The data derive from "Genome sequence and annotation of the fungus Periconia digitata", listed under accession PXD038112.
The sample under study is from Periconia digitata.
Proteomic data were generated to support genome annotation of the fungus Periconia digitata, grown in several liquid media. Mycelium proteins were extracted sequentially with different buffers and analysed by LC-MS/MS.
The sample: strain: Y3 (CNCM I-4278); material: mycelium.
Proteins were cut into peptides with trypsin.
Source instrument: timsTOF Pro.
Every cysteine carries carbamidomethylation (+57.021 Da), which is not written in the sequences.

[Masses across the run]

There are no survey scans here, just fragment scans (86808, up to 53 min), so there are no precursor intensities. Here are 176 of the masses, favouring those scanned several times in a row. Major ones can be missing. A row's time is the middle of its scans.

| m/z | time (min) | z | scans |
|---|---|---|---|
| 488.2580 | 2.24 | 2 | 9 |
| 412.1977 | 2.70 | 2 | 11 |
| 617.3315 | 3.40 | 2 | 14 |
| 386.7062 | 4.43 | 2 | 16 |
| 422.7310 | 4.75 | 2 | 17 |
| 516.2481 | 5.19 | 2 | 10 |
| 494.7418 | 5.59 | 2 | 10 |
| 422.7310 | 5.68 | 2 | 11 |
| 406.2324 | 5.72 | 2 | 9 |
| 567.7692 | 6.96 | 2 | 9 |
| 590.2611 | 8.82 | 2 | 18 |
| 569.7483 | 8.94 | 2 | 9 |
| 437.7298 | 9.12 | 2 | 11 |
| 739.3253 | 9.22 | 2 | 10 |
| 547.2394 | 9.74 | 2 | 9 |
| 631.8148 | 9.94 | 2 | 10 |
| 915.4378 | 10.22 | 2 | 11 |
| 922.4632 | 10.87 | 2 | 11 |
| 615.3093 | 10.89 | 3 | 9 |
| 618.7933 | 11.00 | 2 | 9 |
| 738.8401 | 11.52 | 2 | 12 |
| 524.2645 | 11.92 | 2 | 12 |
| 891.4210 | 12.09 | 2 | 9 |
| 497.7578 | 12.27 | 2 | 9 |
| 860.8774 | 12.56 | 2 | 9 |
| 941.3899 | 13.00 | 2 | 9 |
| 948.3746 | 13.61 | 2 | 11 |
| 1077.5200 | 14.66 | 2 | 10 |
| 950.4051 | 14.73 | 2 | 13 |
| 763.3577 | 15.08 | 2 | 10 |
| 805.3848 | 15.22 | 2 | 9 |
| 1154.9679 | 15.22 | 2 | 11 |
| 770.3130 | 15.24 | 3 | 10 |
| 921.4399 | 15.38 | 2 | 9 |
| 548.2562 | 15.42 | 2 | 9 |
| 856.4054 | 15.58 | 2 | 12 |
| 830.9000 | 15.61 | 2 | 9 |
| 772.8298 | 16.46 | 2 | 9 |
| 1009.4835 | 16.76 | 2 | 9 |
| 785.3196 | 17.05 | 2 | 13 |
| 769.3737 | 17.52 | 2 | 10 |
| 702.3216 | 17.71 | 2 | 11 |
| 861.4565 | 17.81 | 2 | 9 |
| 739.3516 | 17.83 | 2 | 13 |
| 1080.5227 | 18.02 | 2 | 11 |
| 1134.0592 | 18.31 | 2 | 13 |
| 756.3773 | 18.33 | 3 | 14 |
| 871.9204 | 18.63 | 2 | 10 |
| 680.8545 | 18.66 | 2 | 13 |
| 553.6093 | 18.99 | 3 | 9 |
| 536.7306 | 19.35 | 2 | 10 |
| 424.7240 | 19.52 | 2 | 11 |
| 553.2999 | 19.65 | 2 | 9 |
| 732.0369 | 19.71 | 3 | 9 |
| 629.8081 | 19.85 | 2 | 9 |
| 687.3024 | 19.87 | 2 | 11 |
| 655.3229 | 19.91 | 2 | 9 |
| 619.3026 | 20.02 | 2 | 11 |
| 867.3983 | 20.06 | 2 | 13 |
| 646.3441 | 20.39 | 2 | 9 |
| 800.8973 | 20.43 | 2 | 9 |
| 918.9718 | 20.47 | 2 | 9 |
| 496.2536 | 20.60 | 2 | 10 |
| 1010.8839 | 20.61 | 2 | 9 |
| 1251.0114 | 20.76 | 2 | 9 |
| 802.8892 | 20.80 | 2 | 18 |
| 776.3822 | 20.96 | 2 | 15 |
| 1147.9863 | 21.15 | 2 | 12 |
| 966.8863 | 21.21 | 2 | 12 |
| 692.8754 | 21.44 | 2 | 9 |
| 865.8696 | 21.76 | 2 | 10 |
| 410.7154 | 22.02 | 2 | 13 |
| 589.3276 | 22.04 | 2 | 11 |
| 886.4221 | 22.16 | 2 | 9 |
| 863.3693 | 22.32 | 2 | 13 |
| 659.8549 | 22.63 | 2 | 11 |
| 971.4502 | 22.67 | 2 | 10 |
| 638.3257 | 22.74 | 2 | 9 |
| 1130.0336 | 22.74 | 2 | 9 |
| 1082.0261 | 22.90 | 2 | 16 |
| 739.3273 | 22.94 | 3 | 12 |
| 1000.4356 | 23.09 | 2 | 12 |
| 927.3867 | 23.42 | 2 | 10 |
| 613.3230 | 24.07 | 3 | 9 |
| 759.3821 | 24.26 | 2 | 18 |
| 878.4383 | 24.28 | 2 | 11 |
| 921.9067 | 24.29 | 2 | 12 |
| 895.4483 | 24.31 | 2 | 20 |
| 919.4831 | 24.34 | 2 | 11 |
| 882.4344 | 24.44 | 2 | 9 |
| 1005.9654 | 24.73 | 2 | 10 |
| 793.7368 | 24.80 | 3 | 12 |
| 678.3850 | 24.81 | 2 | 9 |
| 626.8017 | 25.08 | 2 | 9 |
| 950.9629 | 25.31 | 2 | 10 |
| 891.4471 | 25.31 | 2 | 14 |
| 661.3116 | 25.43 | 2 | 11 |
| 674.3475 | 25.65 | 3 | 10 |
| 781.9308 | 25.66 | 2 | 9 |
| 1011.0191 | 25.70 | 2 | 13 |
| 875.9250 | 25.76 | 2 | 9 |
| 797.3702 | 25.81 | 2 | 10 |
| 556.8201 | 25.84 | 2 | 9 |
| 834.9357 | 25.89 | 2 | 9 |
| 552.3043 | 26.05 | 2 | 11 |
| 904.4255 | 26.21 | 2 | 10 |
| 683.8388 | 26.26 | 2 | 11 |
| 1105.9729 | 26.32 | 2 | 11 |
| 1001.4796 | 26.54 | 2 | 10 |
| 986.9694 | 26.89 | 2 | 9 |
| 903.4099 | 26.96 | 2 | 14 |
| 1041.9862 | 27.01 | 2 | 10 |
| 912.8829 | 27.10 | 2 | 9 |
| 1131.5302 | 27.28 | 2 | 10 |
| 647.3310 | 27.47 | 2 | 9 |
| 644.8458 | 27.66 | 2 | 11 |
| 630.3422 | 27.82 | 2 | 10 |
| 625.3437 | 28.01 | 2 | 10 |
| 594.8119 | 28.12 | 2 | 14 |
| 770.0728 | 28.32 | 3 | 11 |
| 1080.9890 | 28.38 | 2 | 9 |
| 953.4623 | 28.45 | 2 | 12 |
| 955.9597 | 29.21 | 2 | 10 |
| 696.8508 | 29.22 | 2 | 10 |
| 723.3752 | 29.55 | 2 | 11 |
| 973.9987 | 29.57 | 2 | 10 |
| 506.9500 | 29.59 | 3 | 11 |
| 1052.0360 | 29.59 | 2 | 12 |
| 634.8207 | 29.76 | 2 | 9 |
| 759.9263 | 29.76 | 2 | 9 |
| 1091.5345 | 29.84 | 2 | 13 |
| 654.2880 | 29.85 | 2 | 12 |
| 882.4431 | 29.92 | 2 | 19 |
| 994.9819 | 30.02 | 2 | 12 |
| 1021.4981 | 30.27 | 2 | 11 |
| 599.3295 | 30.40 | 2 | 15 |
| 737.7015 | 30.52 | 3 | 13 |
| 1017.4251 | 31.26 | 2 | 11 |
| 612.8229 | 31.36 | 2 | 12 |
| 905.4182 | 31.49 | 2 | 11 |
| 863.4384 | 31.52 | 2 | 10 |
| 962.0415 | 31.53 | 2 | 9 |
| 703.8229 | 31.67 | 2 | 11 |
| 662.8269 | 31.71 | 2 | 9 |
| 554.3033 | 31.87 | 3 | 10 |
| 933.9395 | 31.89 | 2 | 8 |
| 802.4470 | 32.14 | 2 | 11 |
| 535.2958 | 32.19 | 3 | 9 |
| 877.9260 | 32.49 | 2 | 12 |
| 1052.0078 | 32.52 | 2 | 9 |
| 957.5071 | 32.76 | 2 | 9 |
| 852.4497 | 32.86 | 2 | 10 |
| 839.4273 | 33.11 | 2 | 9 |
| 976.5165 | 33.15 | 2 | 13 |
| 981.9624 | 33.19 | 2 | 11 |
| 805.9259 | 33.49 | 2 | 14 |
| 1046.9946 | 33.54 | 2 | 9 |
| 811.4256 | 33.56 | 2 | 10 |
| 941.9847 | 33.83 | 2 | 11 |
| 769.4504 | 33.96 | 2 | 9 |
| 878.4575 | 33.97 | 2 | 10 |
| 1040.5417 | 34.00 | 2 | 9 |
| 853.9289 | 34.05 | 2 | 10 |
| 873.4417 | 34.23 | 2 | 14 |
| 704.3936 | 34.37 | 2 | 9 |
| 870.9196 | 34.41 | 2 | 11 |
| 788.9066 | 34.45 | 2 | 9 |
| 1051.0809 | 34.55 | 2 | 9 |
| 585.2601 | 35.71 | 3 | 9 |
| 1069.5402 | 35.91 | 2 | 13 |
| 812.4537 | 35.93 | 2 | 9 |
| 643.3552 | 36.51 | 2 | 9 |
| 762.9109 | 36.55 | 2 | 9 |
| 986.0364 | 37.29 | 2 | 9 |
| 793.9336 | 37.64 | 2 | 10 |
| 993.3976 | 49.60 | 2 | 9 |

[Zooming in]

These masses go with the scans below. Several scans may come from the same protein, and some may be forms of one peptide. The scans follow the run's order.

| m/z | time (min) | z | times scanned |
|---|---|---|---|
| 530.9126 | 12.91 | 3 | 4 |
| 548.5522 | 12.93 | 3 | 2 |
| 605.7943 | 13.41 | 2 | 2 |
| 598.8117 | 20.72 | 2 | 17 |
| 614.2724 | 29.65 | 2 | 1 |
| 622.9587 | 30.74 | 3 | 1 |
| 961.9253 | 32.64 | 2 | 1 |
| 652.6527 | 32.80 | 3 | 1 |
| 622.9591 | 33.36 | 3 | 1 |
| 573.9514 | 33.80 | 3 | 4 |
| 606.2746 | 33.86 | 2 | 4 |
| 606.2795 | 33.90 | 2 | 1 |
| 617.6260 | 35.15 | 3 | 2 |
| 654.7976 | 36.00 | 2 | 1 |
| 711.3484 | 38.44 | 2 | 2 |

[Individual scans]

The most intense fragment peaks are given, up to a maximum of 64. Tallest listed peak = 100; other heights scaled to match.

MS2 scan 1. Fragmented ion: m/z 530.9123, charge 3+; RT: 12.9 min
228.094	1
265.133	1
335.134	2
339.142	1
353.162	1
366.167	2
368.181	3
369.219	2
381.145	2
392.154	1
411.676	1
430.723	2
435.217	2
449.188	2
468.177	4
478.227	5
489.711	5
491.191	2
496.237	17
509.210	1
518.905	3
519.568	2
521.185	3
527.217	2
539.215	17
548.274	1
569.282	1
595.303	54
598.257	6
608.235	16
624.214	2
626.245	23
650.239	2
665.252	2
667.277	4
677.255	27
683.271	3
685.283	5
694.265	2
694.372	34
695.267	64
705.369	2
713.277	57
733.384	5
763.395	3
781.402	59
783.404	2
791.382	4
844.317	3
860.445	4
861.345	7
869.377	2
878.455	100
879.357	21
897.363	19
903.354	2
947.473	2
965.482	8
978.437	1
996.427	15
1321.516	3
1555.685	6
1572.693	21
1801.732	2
Best hit: DAGHSASSPSVVEGYK 99%
Source protein: Cytochrome c oxidase subunit 4, mitochondrial (PDIGIT_LOCUS7793, A0A9W4UHC9)
Matched peaks: 496.237 (y4); 595.303 (y5); 694.372 (y6); 781.402 (y7); 878.455 (y8); 965.482 (y9); 381.145 (b4); 468.177 (b5); 539.215 (b6); 626.245 (b7); 713.277 (b8); 897.363 (b10); 449.188 (b10^2+); 996.427 (b11); 478.227 (y4-18); 763.395 (y7-18); 860.445 (y8-18); 430.723 (y8-18^2+); 947.473 (y9-18); 608.235 (b7-18); 695.267 (b8-18); 879.357 (b10-18); 489.711 (b11-18^2+); 685.283 (a8)

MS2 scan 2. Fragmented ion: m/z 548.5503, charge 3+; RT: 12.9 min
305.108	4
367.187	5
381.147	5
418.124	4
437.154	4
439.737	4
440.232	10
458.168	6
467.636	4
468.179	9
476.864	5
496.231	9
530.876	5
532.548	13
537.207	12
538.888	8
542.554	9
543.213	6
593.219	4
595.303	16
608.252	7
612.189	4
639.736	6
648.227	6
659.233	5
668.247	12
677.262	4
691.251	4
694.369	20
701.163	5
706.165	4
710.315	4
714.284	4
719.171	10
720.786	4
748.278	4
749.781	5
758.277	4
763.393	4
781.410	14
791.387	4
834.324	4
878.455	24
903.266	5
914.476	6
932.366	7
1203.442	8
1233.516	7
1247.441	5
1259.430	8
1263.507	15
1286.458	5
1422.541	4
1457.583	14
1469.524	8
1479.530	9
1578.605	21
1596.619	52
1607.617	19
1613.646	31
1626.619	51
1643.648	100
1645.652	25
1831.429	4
Best hit: unidentified

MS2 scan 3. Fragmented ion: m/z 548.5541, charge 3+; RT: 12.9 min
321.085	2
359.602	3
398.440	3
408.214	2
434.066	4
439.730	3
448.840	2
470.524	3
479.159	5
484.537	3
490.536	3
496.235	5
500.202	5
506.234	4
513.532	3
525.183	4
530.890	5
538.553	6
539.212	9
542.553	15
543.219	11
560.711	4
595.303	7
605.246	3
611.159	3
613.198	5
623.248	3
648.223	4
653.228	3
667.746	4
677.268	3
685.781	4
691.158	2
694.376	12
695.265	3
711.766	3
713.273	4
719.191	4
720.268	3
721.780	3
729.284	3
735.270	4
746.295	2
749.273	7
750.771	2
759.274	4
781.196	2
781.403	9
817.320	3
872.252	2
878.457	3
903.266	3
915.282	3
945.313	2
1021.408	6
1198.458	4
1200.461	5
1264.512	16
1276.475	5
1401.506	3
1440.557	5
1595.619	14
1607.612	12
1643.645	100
Relative to scan 1, this peptide measures about 52.93 Da heavier. Shared peaks include scan 1's y4, y5, y6, y7 and y8. Moved by the same mass: that scan's b4 to 434.066.
Best hit: DAGHSASSPSVVEGYK with an iron(III) ion in place of three protons (+52.911 Da) (unlocalised) 90%
Source protein: Cytochrome c oxidase subunit 4, mitochondrial (PDIGIT_LOCUS7793, A0A9W4UHC9)
Matched peaks: 496.235 (y4); 595.303 (y5); 694.376 (y6); 781.403 (y7); 878.457 (y8); 439.730 (y8^2+); 434.066 (b4); 525.183 (b11^2+); 667.746 (b14^2+); 749.273 (b15^2+); 542.553 (precursor-18^3+); 1643.645 (precursor)

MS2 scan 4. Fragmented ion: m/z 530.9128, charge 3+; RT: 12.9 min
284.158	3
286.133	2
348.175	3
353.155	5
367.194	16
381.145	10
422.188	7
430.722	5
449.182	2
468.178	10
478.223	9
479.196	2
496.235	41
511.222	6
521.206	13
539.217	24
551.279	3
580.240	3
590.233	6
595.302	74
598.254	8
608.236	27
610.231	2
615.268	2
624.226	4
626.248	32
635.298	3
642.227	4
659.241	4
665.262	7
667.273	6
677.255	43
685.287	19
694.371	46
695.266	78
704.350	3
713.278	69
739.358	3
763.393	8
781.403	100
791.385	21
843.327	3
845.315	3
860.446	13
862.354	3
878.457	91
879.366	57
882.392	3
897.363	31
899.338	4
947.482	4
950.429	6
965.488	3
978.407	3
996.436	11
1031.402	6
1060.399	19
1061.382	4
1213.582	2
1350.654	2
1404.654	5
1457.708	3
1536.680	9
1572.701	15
Same precursor as scan 1 and at about the same time. Recurring here: scan 1's b10^2+, b11, y4, y5, y6, y7, y8 and y9.
Best hit: DAGHSASSPSVVEGYK 99%
Source protein: Cytochrome c oxidase subunit 4, mitochondrial (PDIGIT_LOCUS7793, A0A9W4UHC9)
Matched peaks: 367.194 (y3); 496.235 (y4); 595.302 (y5); 694.371 (y6); 781.403 (y7); 878.457 (y8); 965.488 (y9); 1404.654 (y14); 381.145 (b4); 468.178 (b5); 539.217 (b6); 626.248 (b7); 713.278 (b8); 897.363 (b10); 449.182 (b10^2+); 996.436 (b11); 478.223 (y4-18); 763.393 (y7-18); 860.446 (y8-18); 430.722 (y8-18^2+); 947.482 (y9-18); 521.206 (b6-18); 608.236 (b7-18); 695.266 (b8-18); 978.407 (b11-18); 353.155 (a4); 511.222 (a6); 598.254 (a7); 685.287 (a8); 284.158 (internal PSV)

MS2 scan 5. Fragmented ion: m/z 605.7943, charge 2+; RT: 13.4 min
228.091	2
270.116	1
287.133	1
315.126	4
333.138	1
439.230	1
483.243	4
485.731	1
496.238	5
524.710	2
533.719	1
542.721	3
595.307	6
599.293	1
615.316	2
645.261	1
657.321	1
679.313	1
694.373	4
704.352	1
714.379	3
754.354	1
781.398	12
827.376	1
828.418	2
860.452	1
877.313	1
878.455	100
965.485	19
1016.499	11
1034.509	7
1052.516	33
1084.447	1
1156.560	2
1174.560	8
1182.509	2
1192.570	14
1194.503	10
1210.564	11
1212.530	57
Against scan 1, this peptide measures about 380.14 Da lighter. Recurring here: that scan's y4, y5, y6, y7, y8 and y9. Shifted by that mass: scan 1's b8 to 333.138 (b4 here).
Best hit: SASSPSVVEGYK 99%
Source protein: Cytochrome c oxidase subunit 4, mitochondrial (PDIGIT_LOCUS7793, A0A9W4UHC9)
Matched peaks: 496.238 (y4); 595.307 (y5); 694.373 (y6); 781.398 (y7); 878.455 (y8); 965.485 (y9); 483.243 (y9^2+); 1052.516 (y10); 333.138 (b4); 860.452 (y8-18); 1034.509 (y10-18); 315.126 (b4-18)

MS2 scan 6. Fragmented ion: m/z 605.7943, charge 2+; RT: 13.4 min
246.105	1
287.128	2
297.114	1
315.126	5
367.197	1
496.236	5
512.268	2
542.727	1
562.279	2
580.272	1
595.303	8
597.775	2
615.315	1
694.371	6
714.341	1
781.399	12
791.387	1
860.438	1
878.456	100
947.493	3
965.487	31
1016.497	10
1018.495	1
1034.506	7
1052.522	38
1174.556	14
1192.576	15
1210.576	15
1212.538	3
The same precursor as scan 5 and at about the same time. Shared peaks include scan 5's y4, y5, y6, y7, y8, y9 and y10.
Best hit: SASSPSVVEGYK 99%
Source protein: Cytochrome c oxidase subunit 4, mitochondrial (PDIGIT_LOCUS7793, A0A9W4UHC9)
Matched peaks: 367.197 (y3); 496.236 (y4); 595.303 (y5); 694.371 (y6); 781.399 (y7); 878.456 (y8); 965.487 (y9); 1052.522 (y10); 562.279 (y11^2+); 246.105 (b3); 860.438 (y8-18); 1034.506 (y10-18); 315.126 (b4-18); 512.268 (internal PSVVE)

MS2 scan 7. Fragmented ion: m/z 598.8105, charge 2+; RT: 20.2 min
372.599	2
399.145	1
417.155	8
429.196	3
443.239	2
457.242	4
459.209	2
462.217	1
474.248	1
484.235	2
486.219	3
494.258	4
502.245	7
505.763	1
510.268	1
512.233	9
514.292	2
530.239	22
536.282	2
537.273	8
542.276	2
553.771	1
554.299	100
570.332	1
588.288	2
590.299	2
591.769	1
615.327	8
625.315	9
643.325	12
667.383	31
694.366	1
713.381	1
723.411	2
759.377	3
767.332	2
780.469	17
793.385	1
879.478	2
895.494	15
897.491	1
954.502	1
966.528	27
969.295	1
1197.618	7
Best hit: TEADLLPPGGAR 90%
Source protein: Cytochrome c oxidase subunit 4, mitochondrial (PDIGIT_LOCUS7793, A0A9W4UHC9)
Matched peaks: 457.242 (y5); 554.299 (y6); 667.383 (y7); 780.469 (y8); 895.494 (y9); 966.528 (y10); 417.155 (b4); 530.239 (b5); 643.325 (b6); 537.273 (y6-17); 399.145 (b4-18); 512.233 (b5-18); 625.315 (b6-18); 502.245 (a5); 615.327 (a6); 590.299 (precursor-17^2+); 429.196 (internal EADL)

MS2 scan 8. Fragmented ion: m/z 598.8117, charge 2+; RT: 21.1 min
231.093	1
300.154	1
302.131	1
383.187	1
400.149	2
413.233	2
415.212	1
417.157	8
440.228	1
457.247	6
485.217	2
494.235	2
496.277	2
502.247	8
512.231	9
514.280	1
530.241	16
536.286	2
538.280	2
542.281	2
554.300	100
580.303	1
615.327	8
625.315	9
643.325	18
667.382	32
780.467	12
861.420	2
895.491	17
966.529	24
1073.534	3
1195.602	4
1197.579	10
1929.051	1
Same precursor as scan 7. Recurring here: scan 7's b5, b6, y5, y6, y7, y8, y9 and y10.
Best hit: TEADLLPPGGAR 99%
Source protein: Cytochrome c oxidase subunit 4, mitochondrial (PDIGIT_LOCUS7793, A0A9W4UHC9)
Matched peaks: 457.247 (y5); 554.300 (y6); 667.382 (y7); 780.467 (y8); 895.491 (y9); 966.529 (y10); 231.093 (b2); 302.131 (b3); 417.157 (b4); 530.241 (b5); 643.325 (b6); 512.231 (b5-18); 625.315 (b6-18); 502.247 (a5); 615.327 (a6); 300.154 (internal ADL); 413.233 (internal ADLL)

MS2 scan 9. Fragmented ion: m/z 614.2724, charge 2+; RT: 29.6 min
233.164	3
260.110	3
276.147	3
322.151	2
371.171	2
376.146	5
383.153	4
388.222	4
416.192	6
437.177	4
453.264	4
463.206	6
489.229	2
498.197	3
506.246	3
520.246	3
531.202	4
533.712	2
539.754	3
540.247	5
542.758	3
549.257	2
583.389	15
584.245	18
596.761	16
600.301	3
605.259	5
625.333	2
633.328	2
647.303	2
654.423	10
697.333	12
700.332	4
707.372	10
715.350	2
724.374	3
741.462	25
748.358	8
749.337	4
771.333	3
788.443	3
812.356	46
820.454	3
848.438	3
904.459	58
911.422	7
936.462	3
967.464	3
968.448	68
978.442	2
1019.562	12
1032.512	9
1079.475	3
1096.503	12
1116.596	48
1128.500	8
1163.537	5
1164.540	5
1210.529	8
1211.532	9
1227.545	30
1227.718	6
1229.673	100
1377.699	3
Best hit: MQGVDIFDM[+15.9949]R 99%
Source protein: Cytochrome c oxidase subunit 4, mitochondrial (PDIGIT_LOCUS7793, A0A9W4UHC9)
Matched peaks: 322.151 (y2); 437.177 (y3); 584.245 (y4); 697.333 (y5); 812.356 (y6); 911.422 (y7); 968.448 (y8); 1096.503 (y9); 260.110 (b2); 416.192 (b4); 520.246 (y4-64); 633.328 (y5-64); 748.358 (y6-64); 1079.475 (y9-17); 539.754 (y9-18^2+); 540.247 (y9-17^2+); 605.259 (precursor-18^2+); 1227.545 (precursor)

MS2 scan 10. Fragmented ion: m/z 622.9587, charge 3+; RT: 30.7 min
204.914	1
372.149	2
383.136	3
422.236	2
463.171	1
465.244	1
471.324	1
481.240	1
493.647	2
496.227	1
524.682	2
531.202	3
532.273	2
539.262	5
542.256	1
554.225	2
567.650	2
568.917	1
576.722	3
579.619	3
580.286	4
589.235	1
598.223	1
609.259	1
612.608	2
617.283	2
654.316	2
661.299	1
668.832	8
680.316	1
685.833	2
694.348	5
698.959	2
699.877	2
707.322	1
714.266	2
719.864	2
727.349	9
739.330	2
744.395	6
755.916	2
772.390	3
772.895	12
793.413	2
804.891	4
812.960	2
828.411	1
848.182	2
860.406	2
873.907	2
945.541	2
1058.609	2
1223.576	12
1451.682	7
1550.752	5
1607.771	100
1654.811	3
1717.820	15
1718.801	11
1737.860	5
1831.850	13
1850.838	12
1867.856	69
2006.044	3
Against scan 9, this peptide measures about 639.32 Da heavier. Shifted by that mass: scan 9's y4 to 1223.576 (y10 here), y6 to 1451.682 (y12 here), y7 to 1550.752 (y13 here), y8 to 1607.771 (y14 here).
Best hit: MQGVDIFDM[+15.9949]RPLDASR 90%
Source protein: Cytochrome c oxidase subunit 4, mitochondrial (PDIGIT_LOCUS7793, A0A9W4UHC9)
Matched peaks: 481.240 (y8^2+); 1223.576 (y10); 668.832 (y11^2+); 1451.682 (y12); 1550.752 (y13); 1607.771 (y14); 1717.820 (y15-18); 1718.801 (y15-17); 617.283 (precursor-17^3+)

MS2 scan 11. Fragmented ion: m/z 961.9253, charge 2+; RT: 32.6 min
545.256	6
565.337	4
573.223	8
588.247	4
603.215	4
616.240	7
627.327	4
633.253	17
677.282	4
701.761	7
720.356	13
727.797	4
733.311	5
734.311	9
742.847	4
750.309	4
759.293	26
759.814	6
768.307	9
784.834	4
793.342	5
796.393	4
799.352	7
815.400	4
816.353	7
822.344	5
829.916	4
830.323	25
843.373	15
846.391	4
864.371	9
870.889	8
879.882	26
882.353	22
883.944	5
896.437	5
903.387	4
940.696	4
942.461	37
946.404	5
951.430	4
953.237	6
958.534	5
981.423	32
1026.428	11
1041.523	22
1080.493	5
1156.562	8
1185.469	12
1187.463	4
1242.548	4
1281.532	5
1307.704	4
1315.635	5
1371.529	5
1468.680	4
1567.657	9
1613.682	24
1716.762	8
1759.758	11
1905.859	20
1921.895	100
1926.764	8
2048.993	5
Best hit: VGTMEDPIVVNSAGNEQY 90%
Source protein: Cytochrome c oxidase subunit 4, mitochondrial (PDIGIT_LOCUS7793, A0A9W4UHC9)
Matched peaks: 768.307 (y7); 882.353 (y8); 981.423 (y9); 1080.493 (y10); 633.253 (b6); 942.461 (b9); 1041.523 (b10); 750.309 (y7-18)

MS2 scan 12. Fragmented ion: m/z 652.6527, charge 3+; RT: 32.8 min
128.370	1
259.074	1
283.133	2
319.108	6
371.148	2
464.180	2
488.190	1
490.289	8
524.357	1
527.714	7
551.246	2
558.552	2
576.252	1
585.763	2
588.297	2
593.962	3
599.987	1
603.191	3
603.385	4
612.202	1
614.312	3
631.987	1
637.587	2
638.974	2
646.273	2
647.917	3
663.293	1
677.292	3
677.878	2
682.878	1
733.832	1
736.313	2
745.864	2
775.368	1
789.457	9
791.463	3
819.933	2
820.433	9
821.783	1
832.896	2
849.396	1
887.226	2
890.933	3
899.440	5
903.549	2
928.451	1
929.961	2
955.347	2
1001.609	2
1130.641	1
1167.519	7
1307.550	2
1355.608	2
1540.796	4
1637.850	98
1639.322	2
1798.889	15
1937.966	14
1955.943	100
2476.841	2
Best hit: TGCPADSHEVLWITLTR 99%
Source protein: Cytochrome c oxidase subunit 4, mitochondrial (PDIGIT_LOCUS7793, A0A9W4UHC9)
Matched peaks: 490.289 (y4); 603.385 (y5); 789.457 (y6); 1001.609 (y8); 1130.641 (y9); 677.878 (y11^2+); 1540.796 (y13); 1637.850 (y14); 899.440 (y15^2+); 319.108 (b3); 955.347 (b9); 527.714 (b10^2+); 1167.519 (b11); 677.292 (b12^2+); 733.832 (b13^2+); 890.933 (y15-17^2+); 775.368 (b14-18^2+); 1955.943 (precursor)

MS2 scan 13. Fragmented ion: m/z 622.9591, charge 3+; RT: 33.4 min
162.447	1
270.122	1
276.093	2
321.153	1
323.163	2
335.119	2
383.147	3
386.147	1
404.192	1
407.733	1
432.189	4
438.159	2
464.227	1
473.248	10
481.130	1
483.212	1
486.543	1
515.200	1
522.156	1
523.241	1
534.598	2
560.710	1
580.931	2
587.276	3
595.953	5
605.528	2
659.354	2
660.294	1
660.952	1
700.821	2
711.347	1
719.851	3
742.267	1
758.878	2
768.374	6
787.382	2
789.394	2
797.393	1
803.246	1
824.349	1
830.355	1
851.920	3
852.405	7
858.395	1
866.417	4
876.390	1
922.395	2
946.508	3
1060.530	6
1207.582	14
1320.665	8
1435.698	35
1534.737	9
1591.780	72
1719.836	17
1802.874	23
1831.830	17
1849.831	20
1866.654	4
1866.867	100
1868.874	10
Best hit: M[+15.9949]QGVDIFDMRPLDASR 99%
Source protein: Cytochrome c oxidase subunit 4, mitochondrial (PDIGIT_LOCUS7793, A0A9W4UHC9)
Matched peaks: 407.733 (y7^2+); 473.248 (y8^2+); 1207.582 (y10); 1320.665 (y11); 1435.698 (y12); 1591.780 (y14); 1719.836 (y15); 432.189 (b4); 660.294 (b6); 922.395 (b8); 758.878 (y13-18^2+); 787.382 (y14-18^2+); 851.920 (y15-17^2+); 858.395 (b8-64); 404.192 (a4); 1866.867 (precursor)

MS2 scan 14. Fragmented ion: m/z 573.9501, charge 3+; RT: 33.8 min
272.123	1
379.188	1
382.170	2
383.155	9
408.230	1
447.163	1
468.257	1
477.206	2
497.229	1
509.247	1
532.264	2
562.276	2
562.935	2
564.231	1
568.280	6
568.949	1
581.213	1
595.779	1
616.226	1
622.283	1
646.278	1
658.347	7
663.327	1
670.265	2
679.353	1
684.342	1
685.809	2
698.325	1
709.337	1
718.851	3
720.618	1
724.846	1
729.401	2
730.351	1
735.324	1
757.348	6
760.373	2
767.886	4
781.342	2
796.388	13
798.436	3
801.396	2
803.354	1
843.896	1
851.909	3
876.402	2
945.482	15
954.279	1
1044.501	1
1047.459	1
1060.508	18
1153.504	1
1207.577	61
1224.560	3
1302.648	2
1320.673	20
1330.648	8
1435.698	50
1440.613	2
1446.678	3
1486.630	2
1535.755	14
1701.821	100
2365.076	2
Compared with scan 13, the neutral mass is about 147.03 Da lighter. The peaks in common include scan 13's y10, y11 and y12.
Best hit: QGVDIFDMRPLDASR 99%
Source protein: Cytochrome c oxidase subunit 4, mitochondrial (PDIGIT_LOCUS7793, A0A9W4UHC9)
Matched peaks: 658.347 (y6); 945.482 (y8); 1060.508 (y9); 1207.577 (y10); 1320.673 (y11); 1435.698 (y12); 767.886 (y13^2+); 796.388 (y14^2+); 595.779 (y10-17^2+); 1302.648 (y11-18); 709.337 (y12-18^2+); 382.170 (b4-18); 383.155 (b4-17); 757.348 (b7-18); 1044.501 (b9-18); 685.809 (b12-17^2+); 568.280 (precursor-17^3+); 272.123 (internal GVD)

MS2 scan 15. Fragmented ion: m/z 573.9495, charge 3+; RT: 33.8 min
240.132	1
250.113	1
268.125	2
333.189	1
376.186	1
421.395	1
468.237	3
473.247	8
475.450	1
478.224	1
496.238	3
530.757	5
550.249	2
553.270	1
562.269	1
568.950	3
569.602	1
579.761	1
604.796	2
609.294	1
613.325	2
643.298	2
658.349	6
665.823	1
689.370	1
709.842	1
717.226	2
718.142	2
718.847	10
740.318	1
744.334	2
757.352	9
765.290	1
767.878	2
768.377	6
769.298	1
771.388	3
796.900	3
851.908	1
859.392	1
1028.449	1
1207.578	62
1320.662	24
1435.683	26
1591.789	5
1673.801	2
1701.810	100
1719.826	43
Same precursor as scan 14 and at about the same time. Recurring here: that scan's y6, y10, y11, y12 and y13^2+.
Best hit: QGVDIFDMRPLDASR 99%
Source protein: Cytochrome c oxidase subunit 4, mitochondrial (PDIGIT_LOCUS7793, A0A9W4UHC9)
Matched peaks: 333.189 (y3); 658.349 (y6); 473.247 (y8^2+); 530.757 (y9^2+); 1207.578 (y10); 1320.662 (y11); 1435.683 (y12); 767.878 (y13^2+); 1591.789 (y14); 709.842 (y12-17^2+); 268.125 (b3-17); 496.238 (b5-17); 643.298 (b6-17); 757.352 (b7-18); 1719.826 (precursor); 376.186 (internal DIF)

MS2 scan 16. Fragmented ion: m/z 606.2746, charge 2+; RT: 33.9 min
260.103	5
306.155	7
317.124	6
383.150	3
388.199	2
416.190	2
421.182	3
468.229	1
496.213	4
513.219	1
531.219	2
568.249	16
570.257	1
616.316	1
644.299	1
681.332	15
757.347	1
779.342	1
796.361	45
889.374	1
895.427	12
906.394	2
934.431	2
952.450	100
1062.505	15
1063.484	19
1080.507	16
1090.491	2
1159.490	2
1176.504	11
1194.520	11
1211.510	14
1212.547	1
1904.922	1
Compared with scan 9, this peptide measures about 16.00 Da lighter. The peaks in common include that scan's b2 and b4. Shifted by that mass: that scan's y2 to 306.155, y3 to 421.182, y4 to 568.249, y5 to 681.332, y6 to 796.361.
Best hit: MQGVDIFDMR 99%
Source protein: Cytochrome c oxidase subunit 4, mitochondrial (PDIGIT_LOCUS7793, A0A9W4UHC9)
Matched peaks: 306.155 (y2); 421.182 (y3); 568.249 (y4); 681.332 (y5); 796.361 (y6); 895.427 (y7); 952.450 (y8); 1080.507 (y9); 260.103 (b2); 317.124 (b3); 416.190 (b4); 531.219 (b5); 644.299 (b6); 906.394 (b8); 779.342 (y6-17); 934.431 (y8-18); 1062.505 (y9-18); 1063.484 (y9-17); 889.374 (b8-17); 388.199 (a4)

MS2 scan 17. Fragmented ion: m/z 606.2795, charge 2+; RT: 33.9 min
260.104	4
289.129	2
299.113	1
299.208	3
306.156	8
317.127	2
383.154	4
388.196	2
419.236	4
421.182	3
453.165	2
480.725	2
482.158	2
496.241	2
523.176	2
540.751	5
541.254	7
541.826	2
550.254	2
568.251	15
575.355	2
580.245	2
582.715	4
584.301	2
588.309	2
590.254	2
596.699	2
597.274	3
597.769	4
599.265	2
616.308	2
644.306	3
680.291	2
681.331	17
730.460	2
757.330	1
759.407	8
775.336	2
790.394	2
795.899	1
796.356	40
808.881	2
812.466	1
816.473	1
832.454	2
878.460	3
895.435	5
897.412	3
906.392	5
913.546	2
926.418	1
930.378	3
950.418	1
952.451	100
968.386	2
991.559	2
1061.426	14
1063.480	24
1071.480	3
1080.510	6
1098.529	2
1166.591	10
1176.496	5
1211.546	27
The same precursor as scan 16 and at about the same time. Shared peaks include scan 16's y2, y3, y4, y5, y6, y7, y8 and y9.
Best hit: MQGVDIFDMR 99%
Source protein: Cytochrome c oxidase subunit 4, mitochondrial (PDIGIT_LOCUS7793, A0A9W4UHC9)
Matched peaks: 306.156 (y2); 421.182 (y3); 568.251 (y4); 681.331 (y5); 796.356 (y6); 895.435 (y7); 952.451 (y8); 1080.510 (y9); 540.751 (y9^2+); 260.104 (b2); 317.127 (b3); 644.306 (b6); 906.392 (b8); 1063.480 (y9-17); 299.113 (b3-18); 289.129 (a3); 616.308 (a6); 597.274 (precursor-18^2+); 597.769 (precursor-17^2+); 1211.546 (precursor)

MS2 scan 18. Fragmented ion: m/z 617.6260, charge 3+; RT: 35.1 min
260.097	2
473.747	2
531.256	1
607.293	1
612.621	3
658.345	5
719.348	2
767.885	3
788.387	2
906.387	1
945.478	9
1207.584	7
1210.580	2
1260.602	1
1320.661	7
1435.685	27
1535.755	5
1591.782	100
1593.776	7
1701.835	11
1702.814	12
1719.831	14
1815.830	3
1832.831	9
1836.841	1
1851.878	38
Compared with scan 10, the neutral mass is about 16.00 Da lighter. Moved by the same mass: scan 10's y10 to 1207.584, y12 to 1435.685, y14 to 1591.782.
Best hit: MQGVDIFDMRPLDASR 99%
Source protein: Cytochrome c oxidase subunit 4, mitochondrial (PDIGIT_LOCUS7793, A0A9W4UHC9)
Matched peaks: 658.345 (y6); 945.478 (y8); 1207.584 (y10); 1320.661 (y11); 1435.685 (y12); 767.885 (y13^2+); 1591.782 (y14); 1719.831 (y15); 906.387 (b8); 1701.835 (y15-18); 1702.814 (y15-17)

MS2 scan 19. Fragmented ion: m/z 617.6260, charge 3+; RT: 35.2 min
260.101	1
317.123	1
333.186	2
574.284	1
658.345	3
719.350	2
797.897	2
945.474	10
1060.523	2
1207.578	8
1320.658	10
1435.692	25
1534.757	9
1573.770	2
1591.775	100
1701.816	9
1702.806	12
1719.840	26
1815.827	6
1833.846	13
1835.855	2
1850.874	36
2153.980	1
The same precursor as scan 18 and at about the same time. Recurring here: scan 18's y6, y8, y10, y11, y12, y14 and y15.
Best hit: MQGVDIFDMRPLDASR 99%
Source protein: Cytochrome c oxidase subunit 4, mitochondrial (PDIGIT_LOCUS7793, A0A9W4UHC9)
Matched peaks: 333.186 (y3); 658.345 (y6); 945.474 (y8); 1060.523 (y9); 1207.578 (y10); 1320.658 (y11); 1435.692 (y12); 1534.757 (y13); 1591.775 (y14); 1719.840 (y15); 260.101 (b2); 317.123 (b3); 1573.770 (y14-18); 1701.816 (y15-18); 1702.806 (y15-17); 1850.874 (precursor)

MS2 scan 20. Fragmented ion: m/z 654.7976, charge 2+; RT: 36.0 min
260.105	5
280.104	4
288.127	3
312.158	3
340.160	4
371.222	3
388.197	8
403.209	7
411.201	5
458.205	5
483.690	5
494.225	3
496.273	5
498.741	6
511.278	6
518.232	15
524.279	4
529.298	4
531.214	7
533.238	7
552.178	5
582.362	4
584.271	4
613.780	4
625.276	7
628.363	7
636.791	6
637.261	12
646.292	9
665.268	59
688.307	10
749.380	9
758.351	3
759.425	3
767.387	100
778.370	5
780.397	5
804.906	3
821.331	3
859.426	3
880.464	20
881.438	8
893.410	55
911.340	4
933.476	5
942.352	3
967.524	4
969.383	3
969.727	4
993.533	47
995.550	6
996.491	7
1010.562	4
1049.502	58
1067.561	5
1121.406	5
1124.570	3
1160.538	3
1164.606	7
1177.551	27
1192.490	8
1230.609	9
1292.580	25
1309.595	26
Compared with scan 17, the neutral mass is about 97.04 Da heavier. The peaks in common include scan 17's b2. Moved by the same mass: scan 17's y5 to 778.370 (y6 here), y6 to 893.410 (y7 here), y8 to 1049.502 (y9 here), y9 to 1177.551 (y10 here).
Best hit: MQGVDIFDMRP 99%
Source protein: Cytochrome c oxidase subunit 4, mitochondrial (PDIGIT_LOCUS7793, A0A9W4UHC9)
Matched peaks: 403.209 (y3); 518.232 (y4); 778.370 (y6); 893.410 (y7); 1049.502 (y9); 1177.551 (y10); 260.105 (b2); 531.214 (b5); 1160.538 (y10-17); 646.292 (precursor-17^2+)

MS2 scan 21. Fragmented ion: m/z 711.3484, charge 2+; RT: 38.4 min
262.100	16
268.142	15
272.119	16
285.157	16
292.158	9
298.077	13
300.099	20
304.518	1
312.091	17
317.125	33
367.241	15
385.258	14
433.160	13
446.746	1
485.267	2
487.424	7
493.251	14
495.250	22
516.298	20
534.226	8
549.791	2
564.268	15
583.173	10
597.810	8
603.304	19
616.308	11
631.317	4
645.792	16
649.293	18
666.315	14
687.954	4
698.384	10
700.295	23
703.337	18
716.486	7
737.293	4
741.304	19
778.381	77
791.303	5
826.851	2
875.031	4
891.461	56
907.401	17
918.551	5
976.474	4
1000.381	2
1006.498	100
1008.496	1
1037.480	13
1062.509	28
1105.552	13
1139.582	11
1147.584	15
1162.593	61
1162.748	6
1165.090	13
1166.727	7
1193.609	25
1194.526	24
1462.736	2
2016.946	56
Relative to scan 20, the neutral mass is about 113.10 Da heavier. Moved by the same mass: that scan's y3 to 516.298 (y4 here), y6 to 891.461 (y7 here), y7 to 1006.498 (y8 here), y9 to 1162.593 (y10 here).
Best hit: MQGVDIFDMRPL 99%
Source protein: Cytochrome c oxidase subunit 4, mitochondrial (PDIGIT_LOCUS7793, A0A9W4UHC9)
Matched peaks: 385.258 (y3); 516.298 (y4); 631.317 (y5); 778.381 (y6); 891.461 (y7); 1006.498 (y8); 1105.552 (y9); 1162.593 (y10); 317.125 (b3); 645.792 (b11^2+); 367.241 (y3-18); 495.250 (y8-17^2+); 300.099 (b3-17); 272.119 (internal GVD)

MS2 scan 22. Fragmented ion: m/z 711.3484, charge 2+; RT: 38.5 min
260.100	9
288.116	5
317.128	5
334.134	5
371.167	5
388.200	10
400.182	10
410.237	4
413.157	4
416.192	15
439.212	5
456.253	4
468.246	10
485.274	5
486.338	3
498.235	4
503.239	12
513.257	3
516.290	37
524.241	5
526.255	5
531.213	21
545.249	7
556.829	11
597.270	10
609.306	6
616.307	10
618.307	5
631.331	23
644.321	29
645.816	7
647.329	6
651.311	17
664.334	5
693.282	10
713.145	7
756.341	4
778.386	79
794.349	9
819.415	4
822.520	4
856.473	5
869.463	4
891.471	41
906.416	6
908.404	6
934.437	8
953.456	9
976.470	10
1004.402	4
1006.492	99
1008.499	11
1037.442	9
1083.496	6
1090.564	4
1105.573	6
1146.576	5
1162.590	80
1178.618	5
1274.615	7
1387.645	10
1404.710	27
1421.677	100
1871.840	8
The same precursor as scan 21 and at about the same time. The peaks in common include that scan's b3, y4, y5, y6, y7, y8, y9 and y10.
Best hit: MQGVDIFDMRPL 99%
Source protein: Cytochrome c oxidase subunit 4, mitochondrial (PDIGIT_LOCUS7793, A0A9W4UHC9)
Matched peaks: 516.290 (y4); 631.331 (y5); 778.386 (y6); 891.471 (y7); 1006.492 (y8); 1105.573 (y9); 1162.590 (y10); 645.816 (y11^2+); 260.100 (b2); 317.128 (b3); 416.192 (b4); 531.213 (b5); 906.416 (b8); 1037.442 (b9); 597.270 (b10^2+); 388.200 (a4); 1421.677 (precursor); 400.182 (internal QGVD)

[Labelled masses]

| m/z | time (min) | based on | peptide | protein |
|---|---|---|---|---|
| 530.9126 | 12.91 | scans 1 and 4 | DAGHSASSPSVVEGYK | Cytochrome c oxidase subunit 4, mitochondrial (A0A9W4UHC9) |
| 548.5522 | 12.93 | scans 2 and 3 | DAGHSASSPSVVEGYK plus an iron(III) ion in place of three protons (+52.911 Da), site not determined | Cytochrome c oxidase subunit 4, mitochondrial (A0A9W4UHC9) |
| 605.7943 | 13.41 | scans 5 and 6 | SASSPSVVEGYK | Cytochrome c oxidase subunit 4, mitochondrial (A0A9W4UHC9) |
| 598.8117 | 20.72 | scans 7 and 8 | TEADLLPPGGAR | Cytochrome c oxidase subunit 4, mitochondrial (A0A9W4UHC9) |
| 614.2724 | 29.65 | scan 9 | MQGVDIFDM[+15.9949]R | Cytochrome c oxidase subunit 4, mitochondrial (A0A9W4UHC9) |
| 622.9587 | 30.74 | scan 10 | MQGVDIFDM[+15.9949]RPLDASR | Cytochrome c oxidase subunit 4, mitochondrial (A0A9W4UHC9) |
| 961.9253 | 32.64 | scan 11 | VGTMEDPIVVNSAGNEQY | Cytochrome c oxidase subunit 4, mitochondrial (A0A9W4UHC9) |
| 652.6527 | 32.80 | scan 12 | TGCPADSHEVLWITLTR | Cytochrome c oxidase subunit 4, mitochondrial (A0A9W4UHC9) |
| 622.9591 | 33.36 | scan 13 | M[+15.9949]QGVDIFDMRPLDASR | Cytochrome c oxidase subunit 4, mitochondrial (A0A9W4UHC9) |
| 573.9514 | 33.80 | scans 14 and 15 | QGVDIFDMRPLDASR | Cytochrome c oxidase subunit 4, mitochondrial (A0A9W4UHC9) |
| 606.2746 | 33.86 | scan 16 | MQGVDIFDMR | Cytochrome c oxidase subunit 4, mitochondrial (A0A9W4UHC9) |
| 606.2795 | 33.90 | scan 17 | MQGVDIFDMR | Cytochrome c oxidase subunit 4, mitochondrial (A0A9W4UHC9) |
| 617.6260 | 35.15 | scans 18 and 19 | MQGVDIFDMRPLDASR | Cytochrome c oxidase subunit 4, mitochondrial (A0A9W4UHC9) |
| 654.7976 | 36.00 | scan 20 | MQGVDIFDMRP | Cytochrome c oxidase subunit 4, mitochondrial (A0A9W4UHC9) |
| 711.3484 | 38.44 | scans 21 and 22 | MQGVDIFDMRPL | Cytochrome c oxidase subunit 4, mitochondrial (A0A9W4UHC9) |

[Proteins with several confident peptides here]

- Scans 1, 3, 4, 5, 6, 7, 8, 9, 10, 11, 12, 13, 14, 15, 16, 17, 18, 19, 20, 21 and 22: 10 peptides of Cytochrome c oxidase subunit 4, mitochondrial (PDIGIT_LOCUS7793, A0A9W4UHC9). These scans cover residues 38-53, 60-71, 94-127 and 131-147 of its 203 residues.